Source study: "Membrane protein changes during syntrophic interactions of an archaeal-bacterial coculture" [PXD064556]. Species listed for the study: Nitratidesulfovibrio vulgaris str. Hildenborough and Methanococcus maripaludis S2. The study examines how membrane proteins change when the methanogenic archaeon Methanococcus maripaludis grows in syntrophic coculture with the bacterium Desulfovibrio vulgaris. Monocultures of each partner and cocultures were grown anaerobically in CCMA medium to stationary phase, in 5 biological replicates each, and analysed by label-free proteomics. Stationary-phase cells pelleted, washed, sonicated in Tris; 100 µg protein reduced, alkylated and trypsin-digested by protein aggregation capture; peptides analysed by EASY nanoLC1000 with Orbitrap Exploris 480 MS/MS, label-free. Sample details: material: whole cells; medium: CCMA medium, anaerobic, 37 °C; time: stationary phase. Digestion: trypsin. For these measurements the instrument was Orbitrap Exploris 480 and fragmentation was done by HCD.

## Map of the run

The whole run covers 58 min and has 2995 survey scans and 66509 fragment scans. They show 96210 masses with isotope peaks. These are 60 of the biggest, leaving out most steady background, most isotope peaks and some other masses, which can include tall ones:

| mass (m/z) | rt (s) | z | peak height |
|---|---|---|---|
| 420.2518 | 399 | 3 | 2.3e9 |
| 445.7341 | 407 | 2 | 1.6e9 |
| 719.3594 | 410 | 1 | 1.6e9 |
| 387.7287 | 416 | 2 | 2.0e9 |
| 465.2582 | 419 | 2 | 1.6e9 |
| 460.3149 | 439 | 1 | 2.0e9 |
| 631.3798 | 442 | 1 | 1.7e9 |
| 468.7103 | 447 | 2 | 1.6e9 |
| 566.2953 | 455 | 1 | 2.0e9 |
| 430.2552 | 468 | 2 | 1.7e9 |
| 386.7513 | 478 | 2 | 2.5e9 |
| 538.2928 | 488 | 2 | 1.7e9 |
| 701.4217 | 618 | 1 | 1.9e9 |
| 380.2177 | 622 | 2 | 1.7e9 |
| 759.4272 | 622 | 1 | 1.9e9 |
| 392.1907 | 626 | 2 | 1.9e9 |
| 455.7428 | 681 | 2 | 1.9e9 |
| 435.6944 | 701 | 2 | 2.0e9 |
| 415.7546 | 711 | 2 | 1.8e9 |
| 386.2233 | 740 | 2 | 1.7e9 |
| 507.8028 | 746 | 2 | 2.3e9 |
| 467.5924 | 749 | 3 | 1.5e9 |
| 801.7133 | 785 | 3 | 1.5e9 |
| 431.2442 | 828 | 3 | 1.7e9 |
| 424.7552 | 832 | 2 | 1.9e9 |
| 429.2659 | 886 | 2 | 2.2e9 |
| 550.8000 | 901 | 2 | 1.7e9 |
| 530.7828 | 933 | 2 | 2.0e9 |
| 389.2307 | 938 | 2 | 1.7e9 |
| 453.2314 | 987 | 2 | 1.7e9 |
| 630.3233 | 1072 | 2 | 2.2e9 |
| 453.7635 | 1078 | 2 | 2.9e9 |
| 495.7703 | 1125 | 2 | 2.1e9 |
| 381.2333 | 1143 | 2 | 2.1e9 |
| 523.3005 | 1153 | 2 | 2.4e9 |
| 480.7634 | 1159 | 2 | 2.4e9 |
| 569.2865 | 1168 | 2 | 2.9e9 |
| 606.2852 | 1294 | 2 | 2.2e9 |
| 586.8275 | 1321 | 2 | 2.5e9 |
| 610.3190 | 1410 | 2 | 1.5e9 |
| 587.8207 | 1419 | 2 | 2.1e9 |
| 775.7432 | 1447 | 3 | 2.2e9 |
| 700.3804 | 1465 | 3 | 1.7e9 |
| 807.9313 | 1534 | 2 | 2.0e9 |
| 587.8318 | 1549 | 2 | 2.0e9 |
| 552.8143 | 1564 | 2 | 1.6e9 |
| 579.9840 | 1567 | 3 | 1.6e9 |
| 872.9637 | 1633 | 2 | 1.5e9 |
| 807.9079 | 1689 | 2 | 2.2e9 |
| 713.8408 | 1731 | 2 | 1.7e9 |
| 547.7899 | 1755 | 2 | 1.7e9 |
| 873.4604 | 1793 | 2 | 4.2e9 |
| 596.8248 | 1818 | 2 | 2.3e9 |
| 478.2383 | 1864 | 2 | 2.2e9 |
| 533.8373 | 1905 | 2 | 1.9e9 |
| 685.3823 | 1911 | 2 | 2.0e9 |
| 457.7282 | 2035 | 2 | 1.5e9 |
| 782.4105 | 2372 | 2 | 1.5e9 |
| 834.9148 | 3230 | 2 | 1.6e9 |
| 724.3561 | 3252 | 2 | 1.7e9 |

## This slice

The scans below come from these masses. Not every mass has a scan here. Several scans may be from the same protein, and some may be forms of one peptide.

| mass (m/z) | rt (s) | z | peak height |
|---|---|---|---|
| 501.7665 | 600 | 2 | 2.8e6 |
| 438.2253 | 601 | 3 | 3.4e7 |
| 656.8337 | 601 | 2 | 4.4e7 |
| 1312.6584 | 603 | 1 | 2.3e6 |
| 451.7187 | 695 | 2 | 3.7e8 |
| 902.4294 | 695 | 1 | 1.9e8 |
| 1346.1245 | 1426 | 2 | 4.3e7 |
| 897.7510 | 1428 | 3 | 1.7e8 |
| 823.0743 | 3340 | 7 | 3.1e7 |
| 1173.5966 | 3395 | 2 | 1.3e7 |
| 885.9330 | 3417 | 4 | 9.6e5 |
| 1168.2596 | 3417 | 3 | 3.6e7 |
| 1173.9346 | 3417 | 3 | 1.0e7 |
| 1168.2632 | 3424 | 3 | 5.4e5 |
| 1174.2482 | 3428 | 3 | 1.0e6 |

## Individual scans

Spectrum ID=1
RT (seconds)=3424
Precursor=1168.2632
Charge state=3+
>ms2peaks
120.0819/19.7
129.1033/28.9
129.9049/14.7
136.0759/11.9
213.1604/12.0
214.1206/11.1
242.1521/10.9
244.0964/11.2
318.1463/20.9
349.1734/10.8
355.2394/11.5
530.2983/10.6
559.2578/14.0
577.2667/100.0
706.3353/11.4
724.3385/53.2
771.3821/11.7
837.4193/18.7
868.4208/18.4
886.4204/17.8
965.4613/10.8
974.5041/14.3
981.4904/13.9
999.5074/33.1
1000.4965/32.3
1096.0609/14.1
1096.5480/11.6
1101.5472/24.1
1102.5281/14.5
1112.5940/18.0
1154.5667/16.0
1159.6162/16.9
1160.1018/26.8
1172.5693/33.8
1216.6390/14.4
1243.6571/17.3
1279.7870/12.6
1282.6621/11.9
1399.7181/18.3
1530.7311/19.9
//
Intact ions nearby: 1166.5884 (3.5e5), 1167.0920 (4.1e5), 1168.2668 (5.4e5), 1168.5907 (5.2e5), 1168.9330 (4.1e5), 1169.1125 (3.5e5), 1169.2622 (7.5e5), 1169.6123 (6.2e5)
Call: VIDDNTIDIITTEPYGLVMNLATYIFPMDSK (fairly confident, 90%)
From: Oligopeptide/dipeptide ABC transporter, periplasmic oligopeptide/dipeptide-binding protein (DVU_0169, Q72FP4, Nitratidesulfovibrio vulgaris)
Matched peaks:
- y3+ +DSK, 349.1734
- y5+ +PM, 577.2667
- y6+ +F, 724.3385
- y7+ +I, 837.4193
- y8+ +Y, 1000.4965
- y9+ +T, 1101.5472
- y10+ +A, 1172.5693
- y12+ +NL, 1399.7181
- y13+ +M, 1530.7311
- b2+ +VI, 213.1604
- b7+, 771.3821
- b8+ +D, 886.4204
- b9+ +I, 999.5074
- b10+ +I, 1112.5940
- y1-H2O+, 129.1033
- y5-H2O+, 559.2578
- y6-H2O+, 706.3353
- y10-H2O+, 1154.5667
- b8-H2O+, 868.4208
- b9-H2O+, 981.4904
- internal PYG, 318.1463
- internal PYGLV, 530.2983
- Imm-F, 120.0819
- Imm-Y, 136.0759

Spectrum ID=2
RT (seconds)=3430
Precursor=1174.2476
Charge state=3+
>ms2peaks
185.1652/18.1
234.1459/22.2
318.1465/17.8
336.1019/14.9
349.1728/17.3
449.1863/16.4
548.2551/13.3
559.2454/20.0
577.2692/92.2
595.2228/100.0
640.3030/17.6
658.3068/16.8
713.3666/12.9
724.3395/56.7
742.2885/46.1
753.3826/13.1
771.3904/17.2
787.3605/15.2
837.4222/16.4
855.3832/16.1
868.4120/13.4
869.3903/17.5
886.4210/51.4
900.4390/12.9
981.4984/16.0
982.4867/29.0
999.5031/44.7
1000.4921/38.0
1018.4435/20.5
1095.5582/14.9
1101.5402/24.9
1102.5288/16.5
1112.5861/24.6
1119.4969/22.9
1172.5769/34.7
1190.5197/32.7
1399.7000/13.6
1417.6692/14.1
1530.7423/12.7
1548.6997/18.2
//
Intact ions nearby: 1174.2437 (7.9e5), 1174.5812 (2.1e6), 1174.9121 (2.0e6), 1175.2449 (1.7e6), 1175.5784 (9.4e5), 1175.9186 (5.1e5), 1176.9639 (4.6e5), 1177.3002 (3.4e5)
Call: VIDDNTIDIITTEP[+15.9949]YGLVMNLATYIFPMDSK picked at isotope +2 (tentative, 60%); or VIDDNTIDIITTEPYGLVM[+15.9949]NLATYIFPMDSK picked at isotope +2 (doubtful, 25%)
Localization is not certain.
From: Oligopeptide/dipeptide ABC transporter, periplasmic oligopeptide/dipeptide-binding protein (DVU_0169, Q72FP4, Nitratidesulfovibrio vulgaris)
Matched peaks, assuming the first:
- y2+ +SK, 234.1459
- y3+ +D, 349.1728
- y5+ +PM, 577.2692
- y6+ +F, 724.3395
- y7+ +I, 837.4222
- y8+ +Y, 1000.4921
- y9+ +T, 1101.5402
- y10+ +A, 1172.5769
- y12+ +NL, 1399.7000
- y13+ +M, 1530.7423
- b6+, 658.3068
- b7+ +I, 771.3904
- b8+ +D, 886.4210
- b9+ +I, 999.5031
- b10+ +I, 1112.5861
- b6-H2O+, 640.3030
- b7-H2O+, 753.3826
- b8-H2O+, 868.4120
- b8-NH3+, 869.3903
- b9-H2O+, 981.4984
- b9-NH3+, 982.4867
- b10-NH3+, 1095.5582
- a2+, 185.1652

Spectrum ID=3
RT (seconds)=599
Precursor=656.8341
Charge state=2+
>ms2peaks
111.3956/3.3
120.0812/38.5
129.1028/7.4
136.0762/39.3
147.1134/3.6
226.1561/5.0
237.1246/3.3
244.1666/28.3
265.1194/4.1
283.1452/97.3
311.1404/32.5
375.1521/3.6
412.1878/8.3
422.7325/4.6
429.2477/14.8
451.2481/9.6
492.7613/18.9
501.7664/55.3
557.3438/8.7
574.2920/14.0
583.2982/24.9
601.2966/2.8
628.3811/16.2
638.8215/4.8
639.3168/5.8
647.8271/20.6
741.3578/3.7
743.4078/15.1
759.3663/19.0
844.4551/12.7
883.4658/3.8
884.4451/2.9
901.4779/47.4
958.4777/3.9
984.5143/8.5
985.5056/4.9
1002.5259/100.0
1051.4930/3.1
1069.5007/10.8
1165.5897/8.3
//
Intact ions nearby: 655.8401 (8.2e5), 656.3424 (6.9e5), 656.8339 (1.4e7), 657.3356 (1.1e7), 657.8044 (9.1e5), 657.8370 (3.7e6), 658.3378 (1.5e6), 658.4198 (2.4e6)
Call: FYTGTDAKGQPK (confident, 99%)
From: Oligopeptide/dipeptide ABC transporter, periplasmic oligopeptide/dipeptide-binding protein (DVU_0169, Q72FP4, Nitratidesulfovibrio vulgaris)
Matched peaks:
- y1+ +K, 147.1134
- y2+ +P, 244.1666
- y4+ +GQ, 429.2477
- y5+ +K, 557.3438
- y6+ +A, 628.3811
- y7+ +D, 743.4078
- y8+ +T, 844.4551
- y8++, 422.7325
- y9+ +G, 901.4779
- y10+ +T, 1002.5259
- y10++, 501.7664
- y11+ +Y, 1165.5897
- y11++, 583.2982
- b2+ +FY, 311.1404
- b3+ +T, 412.1878
- b10+, 1069.5007
- y1-H2O+, 129.1028
- y2-H2O+, 226.1561
- y9-H2O+, 883.4658
- y9-NH3+, 884.4451
- y10-H2O+, 984.5143
- y10-NH3+, 985.5056
- y10-H2O++, 492.7613
- y11-H2O++, 574.2920
- b10-H2O+, 1051.4930
- a2+, 283.1452
- parent-H2O++, 647.8271
- internal YT-CO, 237.1246
- internal YT, 265.1194
- internal TGTD, 375.1521
- Imm-F, 120.0812
- Imm-Y, 136.0762

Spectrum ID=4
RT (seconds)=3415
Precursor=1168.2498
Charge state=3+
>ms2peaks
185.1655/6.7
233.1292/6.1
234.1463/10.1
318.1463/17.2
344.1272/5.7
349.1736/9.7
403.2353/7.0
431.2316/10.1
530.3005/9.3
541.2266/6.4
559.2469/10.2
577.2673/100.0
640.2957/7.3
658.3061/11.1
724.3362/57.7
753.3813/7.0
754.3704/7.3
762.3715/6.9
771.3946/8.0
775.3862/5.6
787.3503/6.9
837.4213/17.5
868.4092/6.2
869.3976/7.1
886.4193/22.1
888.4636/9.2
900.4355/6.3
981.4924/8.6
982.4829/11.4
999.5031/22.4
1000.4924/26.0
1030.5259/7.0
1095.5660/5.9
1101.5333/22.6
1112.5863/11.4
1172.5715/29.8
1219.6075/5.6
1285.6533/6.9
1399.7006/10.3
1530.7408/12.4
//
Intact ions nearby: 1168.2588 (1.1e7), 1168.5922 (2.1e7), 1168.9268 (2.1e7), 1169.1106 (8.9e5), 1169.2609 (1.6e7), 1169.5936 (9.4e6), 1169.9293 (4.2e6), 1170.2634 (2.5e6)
Same precursor as scan 1 and at about the same time. Shared peaks include that scan's y5+, y6+, y7+, y8+, y9+, y10+, y12+ and y13+.
Call: VIDDNTIDIITTEPYGLVMNLATYIFPMDSK (fairly confident, 90%)
From: Oligopeptide/dipeptide ABC transporter, periplasmic oligopeptide/dipeptide-binding protein (DVU_0169, Q72FP4, Nitratidesulfovibrio vulgaris)
Matched peaks:
- y2+ +SK, 234.1463
- y3+ +D, 349.1736
- y5+ +PM, 577.2673
- y6+ +F, 724.3362
- y7+ +I, 837.4213
- y8+ +Y, 1000.4924
- y9+ +T, 1101.5333
- y10+ +A, 1172.5715
- y11+ +L, 1285.6533
- y12+ +N, 1399.7006
- y13+ +M, 1530.7408
- y18++, 1030.5259
- b6+, 658.3061
- b7+ +I, 771.3946
- b8+ +D, 886.4193
- b9+ +I, 999.5031
- b10+ +I, 1112.5863
- b6-H2O+, 640.2957
- b7-H2O+, 753.3813
- b7-NH3+, 754.3704
- b8-H2O+, 868.4092
- b8-NH3+, 869.3976
- b9-H2O+, 981.4924
- b9-NH3+, 982.4829
- b10-NH3+, 1095.5660
- a2+, 185.1655
- internal PYG, 318.1463
- internal PMD, 344.1272
- internal PYGL, 431.2316
- internal PYGLV, 530.3005

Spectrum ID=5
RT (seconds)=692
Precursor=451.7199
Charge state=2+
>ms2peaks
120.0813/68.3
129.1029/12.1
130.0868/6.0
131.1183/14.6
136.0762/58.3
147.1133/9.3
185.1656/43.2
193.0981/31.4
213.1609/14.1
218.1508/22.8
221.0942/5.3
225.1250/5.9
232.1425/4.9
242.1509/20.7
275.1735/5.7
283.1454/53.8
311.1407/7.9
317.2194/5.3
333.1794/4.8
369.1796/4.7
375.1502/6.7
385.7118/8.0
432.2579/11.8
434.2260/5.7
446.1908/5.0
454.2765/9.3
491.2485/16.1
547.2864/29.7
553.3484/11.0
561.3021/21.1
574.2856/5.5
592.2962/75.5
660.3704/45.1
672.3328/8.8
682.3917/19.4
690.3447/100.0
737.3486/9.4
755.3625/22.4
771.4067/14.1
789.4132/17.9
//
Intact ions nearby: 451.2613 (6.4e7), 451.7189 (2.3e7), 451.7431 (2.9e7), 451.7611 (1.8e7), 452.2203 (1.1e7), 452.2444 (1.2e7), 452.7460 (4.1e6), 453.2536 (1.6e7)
Compared with scan 3, the neutral mass is about 410.23 Da lighter. The peaks in common include scan 3's b2+ and y1+. Shifted by that mass: scan 3's y6+ to 218.1508 (y2+ here), y7+ to 333.1794 (y3+ here), y8+ to 434.2260 (y4+ here), y9+ to 491.2485 (y5+ here), y10+ to 592.2962 (y6+ here).
Call: FYTGTDAK (confident, 99%)
From: Oligopeptide/dipeptide ABC transporter, periplasmic oligopeptide/dipeptide-binding protein (DVU_0169, Q72FP4, Nitratidesulfovibrio vulgaris)
Matched peaks:
- y1+ +K, 147.1133
- y2+ +A, 218.1508
- y3+ +D, 333.1794
- y4+ +T, 434.2260
- y5+ +G, 491.2485
- y6+ +T, 592.2962
- y7+ +Y, 755.3625
- b2+ +FY, 311.1407
- y1-H2O+, 129.1029
- y1-NH3+, 130.0868
- y6-H2O+, 574.2856
- y7-H2O+, 737.3486
- y7-H2O++, 369.1796
- a2+, 283.1454
- internal TGTD, 375.1502
- Imm-F, 120.0813
- Imm-Y, 136.0762
Probable second peptide in the scan: LVEETVGR (2+, m/z 451.75): b2+ 213.1609, y2+ 232.1425, y4+ 432.2579, y5+ 561.3021, y6+ 690.3447, y7+ 789.4132

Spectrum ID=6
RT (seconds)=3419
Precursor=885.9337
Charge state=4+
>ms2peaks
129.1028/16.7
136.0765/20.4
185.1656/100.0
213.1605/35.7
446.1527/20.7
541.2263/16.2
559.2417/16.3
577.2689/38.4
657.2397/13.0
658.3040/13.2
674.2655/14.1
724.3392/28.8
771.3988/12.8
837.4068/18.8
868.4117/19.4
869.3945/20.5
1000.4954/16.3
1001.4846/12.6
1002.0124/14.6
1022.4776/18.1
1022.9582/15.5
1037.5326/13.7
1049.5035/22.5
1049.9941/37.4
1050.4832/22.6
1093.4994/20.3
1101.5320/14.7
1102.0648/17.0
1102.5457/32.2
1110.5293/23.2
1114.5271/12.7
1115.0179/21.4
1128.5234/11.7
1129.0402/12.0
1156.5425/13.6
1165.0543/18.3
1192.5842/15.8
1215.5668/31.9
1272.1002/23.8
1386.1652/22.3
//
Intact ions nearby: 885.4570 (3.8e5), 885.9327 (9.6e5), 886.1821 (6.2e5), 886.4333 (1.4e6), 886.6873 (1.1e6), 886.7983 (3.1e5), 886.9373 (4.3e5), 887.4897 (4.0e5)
Call: VIDDNTIDIITTEPYGLVMNLATYIFPMDSK and a potassium ion in place of a proton (+37.956 Da), position not fixed by the fragments (tentative, 40%)
From: Oligopeptide/dipeptide ABC transporter, periplasmic oligopeptide/dipeptide-binding protein (DVU_0169, Q72FP4, Nitratidesulfovibrio vulgaris), if the peptide is right
Matched peaks:
- y5+, 577.2689
- y6+ +F, 724.3392
- y7+ +I, 837.4068
- y8+ +Y, 1000.4954
- y9+ +T, 1101.5320
- b2+ +VI, 213.1605
- b6+, 658.3040
- b7+ +I, 771.3988
- y1-H2O+, 129.1028
- b8-H2O+, 868.4117
- b8-NH3+, 869.3945
- a2+, 185.1656
- internal DDNT, 446.1527
- Imm-Y, 136.0765

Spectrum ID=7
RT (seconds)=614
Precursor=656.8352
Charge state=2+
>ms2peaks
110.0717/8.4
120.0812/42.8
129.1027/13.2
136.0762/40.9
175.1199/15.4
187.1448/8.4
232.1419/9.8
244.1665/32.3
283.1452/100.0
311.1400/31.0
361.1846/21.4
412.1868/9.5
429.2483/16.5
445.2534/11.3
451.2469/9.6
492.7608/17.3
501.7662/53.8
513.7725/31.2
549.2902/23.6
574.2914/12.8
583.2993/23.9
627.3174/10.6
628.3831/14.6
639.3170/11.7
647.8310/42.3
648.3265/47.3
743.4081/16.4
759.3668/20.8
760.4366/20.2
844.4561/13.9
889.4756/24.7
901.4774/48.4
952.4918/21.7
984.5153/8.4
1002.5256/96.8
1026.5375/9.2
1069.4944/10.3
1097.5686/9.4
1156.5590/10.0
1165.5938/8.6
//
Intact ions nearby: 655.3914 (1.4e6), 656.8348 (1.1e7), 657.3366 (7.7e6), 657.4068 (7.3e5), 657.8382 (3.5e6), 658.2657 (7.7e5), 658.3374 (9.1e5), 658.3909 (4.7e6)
Same precursor as scan 3 and at about the same time. The peaks in common include that scan's y6+, y7+, y8+, y9+, y10+, y10++, y11+ and y11++.
Call: FYTGTDAKGQPK (confident, 99%)
From: Oligopeptide/dipeptide ABC transporter, periplasmic oligopeptide/dipeptide-binding protein (DVU_0169, Q72FP4, Nitratidesulfovibrio vulgaris)
Matched peaks:
- y2+ +PK, 244.1665
- y4+ +GQ, 429.2483
- y6+ +AK, 628.3831
- y7+ +D, 743.4081
- y8+ +T, 844.4561
- y9+ +G, 901.4774
- y9++, 451.2469
- y10+ +T, 1002.5256
- y10++, 501.7662
- y11+ +Y, 1165.5938
- y11++, 583.2993
- b2+ +FY, 311.1400
- b3+ +T, 412.1868
- b10+, 1069.4944
- y1-H2O+, 129.1027
- y10-H2O+, 984.5153
- y10-H2O++, 492.7608
- y11-H2O++, 574.2914
- a2+, 283.1452
- parent-H2O++, 647.8310
- Imm-F, 120.0812
- Imm-Y, 136.0762

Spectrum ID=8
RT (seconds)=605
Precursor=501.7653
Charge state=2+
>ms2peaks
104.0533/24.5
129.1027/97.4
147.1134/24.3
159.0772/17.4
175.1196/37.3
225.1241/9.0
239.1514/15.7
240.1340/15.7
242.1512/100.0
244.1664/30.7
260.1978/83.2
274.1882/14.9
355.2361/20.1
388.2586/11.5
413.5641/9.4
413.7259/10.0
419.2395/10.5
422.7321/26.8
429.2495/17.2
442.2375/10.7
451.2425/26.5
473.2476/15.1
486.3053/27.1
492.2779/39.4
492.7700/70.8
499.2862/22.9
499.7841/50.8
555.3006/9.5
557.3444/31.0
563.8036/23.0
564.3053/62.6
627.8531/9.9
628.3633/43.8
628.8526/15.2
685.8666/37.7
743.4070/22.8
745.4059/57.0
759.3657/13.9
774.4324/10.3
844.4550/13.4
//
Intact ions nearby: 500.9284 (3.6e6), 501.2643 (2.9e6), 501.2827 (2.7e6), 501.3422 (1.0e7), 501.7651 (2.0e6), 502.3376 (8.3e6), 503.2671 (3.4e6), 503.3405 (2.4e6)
Compared with scan 3, this peptide measures about 310.14 Da lighter. The two peak together, so the shorter may have broken off the longer in the ion source. Shared peaks include that scan's y1+, y2+, y4+, y5+, y7+, y8+ and y8++. Shifted by that mass: that scan's b10+ to 759.3657 (b8+ here).
Call: TGTDAKGQPK (confident, 99%)
From: Oligopeptide/dipeptide ABC transporter, periplasmic oligopeptide/dipeptide-binding protein (DVU_0169, Q72FP4, Nitratidesulfovibrio vulgaris)
Matched peaks:
- y1+ +K, 147.1134
- y2+ +P, 244.1664
- y4+ +GQ, 429.2495
- y5+ +K, 557.3444
- y7+ +DA, 743.4070
- y8+ +T, 844.4550
- y8++, 422.7321
- y9++ +G, 451.2425
- b2+ +TG, 159.0772
- b8+, 759.3657
- y1-H2O+, 129.1027
- y8-H2O++, 413.7259
- y9-H2O++, 442.2375

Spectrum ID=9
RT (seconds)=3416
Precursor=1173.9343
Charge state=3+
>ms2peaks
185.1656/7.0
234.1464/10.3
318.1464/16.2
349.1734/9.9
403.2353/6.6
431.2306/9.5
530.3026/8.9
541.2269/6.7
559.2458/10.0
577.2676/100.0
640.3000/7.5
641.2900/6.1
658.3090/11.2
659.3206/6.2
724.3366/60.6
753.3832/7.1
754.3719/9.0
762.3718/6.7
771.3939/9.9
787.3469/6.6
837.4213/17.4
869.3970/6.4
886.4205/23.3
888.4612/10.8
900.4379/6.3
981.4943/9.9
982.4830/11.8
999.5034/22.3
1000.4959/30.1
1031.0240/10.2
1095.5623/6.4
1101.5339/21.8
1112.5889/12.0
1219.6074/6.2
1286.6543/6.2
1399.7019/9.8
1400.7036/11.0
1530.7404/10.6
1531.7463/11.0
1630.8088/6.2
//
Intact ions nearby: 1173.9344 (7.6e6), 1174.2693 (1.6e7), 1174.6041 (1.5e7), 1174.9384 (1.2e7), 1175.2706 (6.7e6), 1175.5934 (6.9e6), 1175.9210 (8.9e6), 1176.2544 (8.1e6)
Call: VIDDNTIDIITTEP[+15.9949]YGLVMNLATYIFPMDSK picked at isotope +1 (tentative, 55%); or VIDDNTIDIITTEPYGLVM[+15.9949]NLATYIFPMDSK picked at isotope +1 (doubtful, 35%)
Localization is not certain.
From: Oligopeptide/dipeptide ABC transporter, periplasmic oligopeptide/dipeptide-binding protein (DVU_0169, Q72FP4, Nitratidesulfovibrio vulgaris)
Matched peaks, assuming the first:
- y2+ +SK, 234.1464
- y3+ +D, 349.1734
- y5+ +PM, 577.2676
- y6+ +F, 724.3366
- y7+ +I, 837.4213
- y9+ +TY, 1101.5339
- y12+ +NLA, 1399.7019
- y13+ +M, 1530.7404
- b6+, 658.3090
- b7+ +I, 771.3939
- b8+ +D, 886.4205
- b9+ +I, 999.5034
- b10+ +I, 1112.5889
- b6-H2O+, 640.3000
- b7-H2O+, 753.3832
- b7-NH3+, 754.3719
- b8-NH3+, 869.3970
- b9-H2O+, 981.4943
- b9-NH3+, 982.4830
- b10-NH3+, 1095.5623
- a2+, 185.1656
- y12+ isotope, 1400.7036
- y13+ isotope, 1531.7463

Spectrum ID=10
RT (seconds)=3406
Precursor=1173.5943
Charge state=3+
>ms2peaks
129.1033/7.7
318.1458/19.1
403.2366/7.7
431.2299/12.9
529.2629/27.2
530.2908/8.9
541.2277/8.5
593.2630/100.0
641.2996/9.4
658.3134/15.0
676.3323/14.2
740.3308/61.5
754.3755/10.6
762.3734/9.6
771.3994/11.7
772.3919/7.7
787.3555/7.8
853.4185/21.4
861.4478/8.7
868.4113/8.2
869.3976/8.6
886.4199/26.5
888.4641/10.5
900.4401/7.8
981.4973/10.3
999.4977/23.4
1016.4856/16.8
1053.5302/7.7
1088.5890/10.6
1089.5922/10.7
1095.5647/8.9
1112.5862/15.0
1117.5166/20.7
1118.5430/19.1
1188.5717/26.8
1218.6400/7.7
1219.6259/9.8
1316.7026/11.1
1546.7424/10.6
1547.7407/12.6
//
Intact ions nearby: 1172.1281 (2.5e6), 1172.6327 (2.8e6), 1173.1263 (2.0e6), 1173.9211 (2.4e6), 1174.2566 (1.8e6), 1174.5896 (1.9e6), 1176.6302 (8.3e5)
Compared with scan 1, the neutral mass is about 15.99 Da heavier. Shared peaks include scan 1's b7+, b8+, b9+ and b10+. Moved by the same mass: scan 1's y5+ to 593.2630, y6+ to 740.3308, y7+ to 853.4185, y8+ to 1016.4856, y9+ to 1117.5166.
Call: VIDDNTIDIITTEPYGLVMNLATYIFPM[+15.9949]DSK (fairly confident, 90%)
From: Oligopeptide/dipeptide ABC transporter, periplasmic oligopeptide/dipeptide-binding protein (DVU_0169, Q72FP4, Nitratidesulfovibrio vulgaris)
Matched peaks:
- y5+, 593.2630
- y6+ +F, 740.3308
- y7+ +I, 853.4185
- y8+ +Y, 1016.4856
- y9+ +T, 1117.5166
- y10+ +A, 1188.5717
- y13+ +MNL, 1546.7424
- b6+, 658.3134
- b7+ +I, 771.3994
- b8+ +D, 886.4199
- b9+ +I, 999.4977
- b10+ +I, 1112.5862
- y1-H2O+, 129.1033
- y5-CH4SO+, 529.2629
- y6-CH4SO+, 676.3323
- y9-CH4SO+, 1053.5302
- b7-NH3+, 754.3755
- b8-H2O+, 868.4113
- b8-NH3+, 869.3976
- b9-H2O+, 981.4973
- b10-NH3+, 1095.5647
- internal PYG, 318.1458
- internal PYGL, 431.2299
- y13+ isotope, 1547.7407

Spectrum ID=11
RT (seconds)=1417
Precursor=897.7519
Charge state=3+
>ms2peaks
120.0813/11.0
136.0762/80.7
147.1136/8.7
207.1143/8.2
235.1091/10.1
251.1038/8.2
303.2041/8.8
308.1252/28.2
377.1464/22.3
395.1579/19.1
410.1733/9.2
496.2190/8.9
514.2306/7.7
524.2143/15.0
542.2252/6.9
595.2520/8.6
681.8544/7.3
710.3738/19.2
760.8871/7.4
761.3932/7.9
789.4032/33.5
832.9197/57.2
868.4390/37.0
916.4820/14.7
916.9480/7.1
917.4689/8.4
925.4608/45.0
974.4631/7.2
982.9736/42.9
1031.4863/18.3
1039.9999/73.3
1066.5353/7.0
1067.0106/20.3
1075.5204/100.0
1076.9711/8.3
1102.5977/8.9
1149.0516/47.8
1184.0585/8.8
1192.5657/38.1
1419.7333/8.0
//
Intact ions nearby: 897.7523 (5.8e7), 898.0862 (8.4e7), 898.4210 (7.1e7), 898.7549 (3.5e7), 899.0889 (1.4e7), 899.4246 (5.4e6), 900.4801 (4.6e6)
Call: SGYSFANDNASGTGPYSVAEREQGVK (confident, 99%)
From: Oligopeptide/dipeptide ABC transporter, periplasmic oligopeptide/dipeptide-binding protein (DVU_0169, Q72FP4, Nitratidesulfovibrio vulgaris)
Matched peaks:
- y1+ +K, 147.1136
- y3+ +GV, 303.2041
- y8+, 916.4820
- y10+ +SV, 1102.5977
- y12++ +PY, 681.8544
- y13+ +G, 1419.7333
- y13++, 710.3738
- y14++ +T, 760.8871
- y15++ +G, 789.4032
- y16++ +S, 832.9197
- y17++ +A, 868.4390
- y18++ +N, 925.4608
- y19++ +D, 982.9736
- y20++ +N, 1039.9999
- y21++ +A, 1075.5204
- y22++ +F, 1149.0516
- y23++ +S, 1192.5657
- b3+ +SGY, 308.1252
- b4+ +S, 395.1579
- b5+ +F, 542.2252
- y18-NH3++, 916.9480
- y19-NH3++, 974.4631
- y20-NH3++, 1031.4863
- y21-NH3++, 1067.0106
- y23-NH3++, 1184.0585
- b4-H2O+, 377.1464
- b5-H2O+, 524.2143
- b6-H2O+, 595.2520
- a5+, 514.2306
- internal SF-CO, 207.1143
- internal SF, 235.1091
- internal YS, 251.1038
- Imm-F, 120.0813
- Imm-Y, 136.0762
- y14++ isotope, 761.3932

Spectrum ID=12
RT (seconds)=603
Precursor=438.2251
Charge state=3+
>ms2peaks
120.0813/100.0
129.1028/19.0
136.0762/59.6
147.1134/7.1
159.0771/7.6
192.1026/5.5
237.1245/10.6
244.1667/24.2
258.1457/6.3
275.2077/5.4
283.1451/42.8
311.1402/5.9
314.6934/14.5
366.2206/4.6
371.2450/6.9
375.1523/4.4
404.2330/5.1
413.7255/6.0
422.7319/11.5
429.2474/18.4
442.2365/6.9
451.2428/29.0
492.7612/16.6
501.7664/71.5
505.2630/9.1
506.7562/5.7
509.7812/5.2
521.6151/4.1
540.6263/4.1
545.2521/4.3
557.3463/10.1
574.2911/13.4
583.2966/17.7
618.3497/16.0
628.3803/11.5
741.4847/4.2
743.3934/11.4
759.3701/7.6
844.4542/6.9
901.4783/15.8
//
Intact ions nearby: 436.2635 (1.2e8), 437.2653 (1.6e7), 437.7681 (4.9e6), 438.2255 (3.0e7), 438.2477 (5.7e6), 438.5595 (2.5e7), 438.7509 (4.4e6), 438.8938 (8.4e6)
Same neutral mass as scan 3, at another charge and at about the same time. The peaks in common include that scan's y4+, y5+, y6+, y8+, y8++, y9+, y10++ and y11++.
Call: FYTGTDAKGQPK (confident, 99%)
From: Oligopeptide/dipeptide ABC transporter, periplasmic oligopeptide/dipeptide-binding protein (DVU_0169, Q72FP4, Nitratidesulfovibrio vulgaris)
Matched peaks:
- y1+ +K, 147.1134
- y2+ +P, 244.1667
- y4+ +GQ, 429.2474
- y5+ +K, 557.3463
- y6+ +A, 628.3803
- y6++, 314.6934
- y8+ +TD, 844.4542
- y8++, 422.7319
- y9+ +G, 901.4783
- y9++, 451.2428
- y10++ +T, 501.7664
- y11++ +Y, 583.2966
- b2+ +FY, 311.1402
- y1-H2O+, 129.1028
- y8-H2O++, 413.7255
- y9-H2O++, 442.2365
- y10-H2O++, 492.7612
- y11-H2O++, 574.2911
- a2+, 283.1451
- internal TG, 159.0771
- internal TGTD, 375.1523
- Imm-F, 120.0813
- Imm-Y, 136.0762

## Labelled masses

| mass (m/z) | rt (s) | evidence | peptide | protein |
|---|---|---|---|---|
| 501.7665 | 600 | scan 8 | TGTDAKGQPK | Oligopeptide/dipeptide ABC transporter, periplasmic oligopeptide/dipeptide-binding protein (Q72FP4) |
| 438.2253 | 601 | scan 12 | FYTGTDAKGQPK | Oligopeptide/dipeptide ABC transporter, periplasmic oligopeptide/dipeptide-binding protein (Q72FP4) |
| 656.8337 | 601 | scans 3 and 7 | FYTGTDAKGQPK | Oligopeptide/dipeptide ABC transporter, periplasmic oligopeptide/dipeptide-binding protein (Q72FP4) |
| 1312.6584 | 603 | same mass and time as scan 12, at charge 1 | FYTGTDAKGQPK | Oligopeptide/dipeptide ABC transporter, periplasmic oligopeptide/dipeptide-binding protein (Q72FP4) |
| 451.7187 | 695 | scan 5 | FYTGTDAK | Oligopeptide/dipeptide ABC transporter, periplasmic oligopeptide/dipeptide-binding protein (Q72FP4) |
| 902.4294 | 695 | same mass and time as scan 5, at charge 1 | FYTGTDAK | Oligopeptide/dipeptide ABC transporter, periplasmic oligopeptide/dipeptide-binding protein (Q72FP4) |
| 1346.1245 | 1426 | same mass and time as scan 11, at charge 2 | SGYSFANDNASGTGPYSVAEREQGVK | Oligopeptide/dipeptide ABC transporter, periplasmic oligopeptide/dipeptide-binding protein (Q72FP4) |
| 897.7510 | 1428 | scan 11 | SGYSFANDNASGTGPYSVAEREQGVK | Oligopeptide/dipeptide ABC transporter, periplasmic oligopeptide/dipeptide-binding protein (Q72FP4) |
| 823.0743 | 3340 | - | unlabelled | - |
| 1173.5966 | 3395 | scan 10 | VIDDNTIDIITTEPYGLVMNLATYIFPM[+15.9949]DSK | Oligopeptide/dipeptide ABC transporter, periplasmic oligopeptide/dipeptide-binding protein (Q72FP4) |
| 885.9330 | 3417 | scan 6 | VIDDNTIDIITTEPYGLVMNLATYIFPMDSK + a potassium ion in place of a proton (+37.956 Da) (site open) (only a guess) | Oligopeptide/dipeptide ABC transporter, periplasmic oligopeptide/dipeptide-binding protein (Q72FP4), if the peptide is right |
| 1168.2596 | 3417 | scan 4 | VIDDNTIDIITTEPYGLVMNLATYIFPMDSK | Oligopeptide/dipeptide ABC transporter, periplasmic oligopeptide/dipeptide-binding protein (Q72FP4) |
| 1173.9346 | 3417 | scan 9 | VIDDNTIDIITTEP[+15.9949]YGLVMNLATYIFPMDSK picked at isotope +1 (site uncertain) | Oligopeptide/dipeptide ABC transporter, periplasmic oligopeptide/dipeptide-binding protein (Q72FP4) |
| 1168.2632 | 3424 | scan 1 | VIDDNTIDIITTEPYGLVMNLATYIFPMDSK | Oligopeptide/dipeptide ABC transporter, periplasmic oligopeptide/dipeptide-binding protein (Q72FP4) |
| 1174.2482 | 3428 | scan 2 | VIDDNTIDIITTEP[+15.9949]YGLVMNLATYIFPMDSK picked at isotope +2 (site uncertain) | Oligopeptide/dipeptide ABC transporter, periplasmic oligopeptide/dipeptide-binding protein (Q72FP4) |

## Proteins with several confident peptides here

- Scans 1, 2, 3, 4, 5, 7, 8, 9, 10, 11 and 12: 5 peptides of Oligopeptide/dipeptide ABC transporter, periplasmic oligopeptide/dipeptide-binding protein (DVU_0169, Q72FP4, Nitratidesulfovibrio vulgaris). These scans cover residues 133-175 and 181-206 of its 520 residues. Scan 6 may belong here too.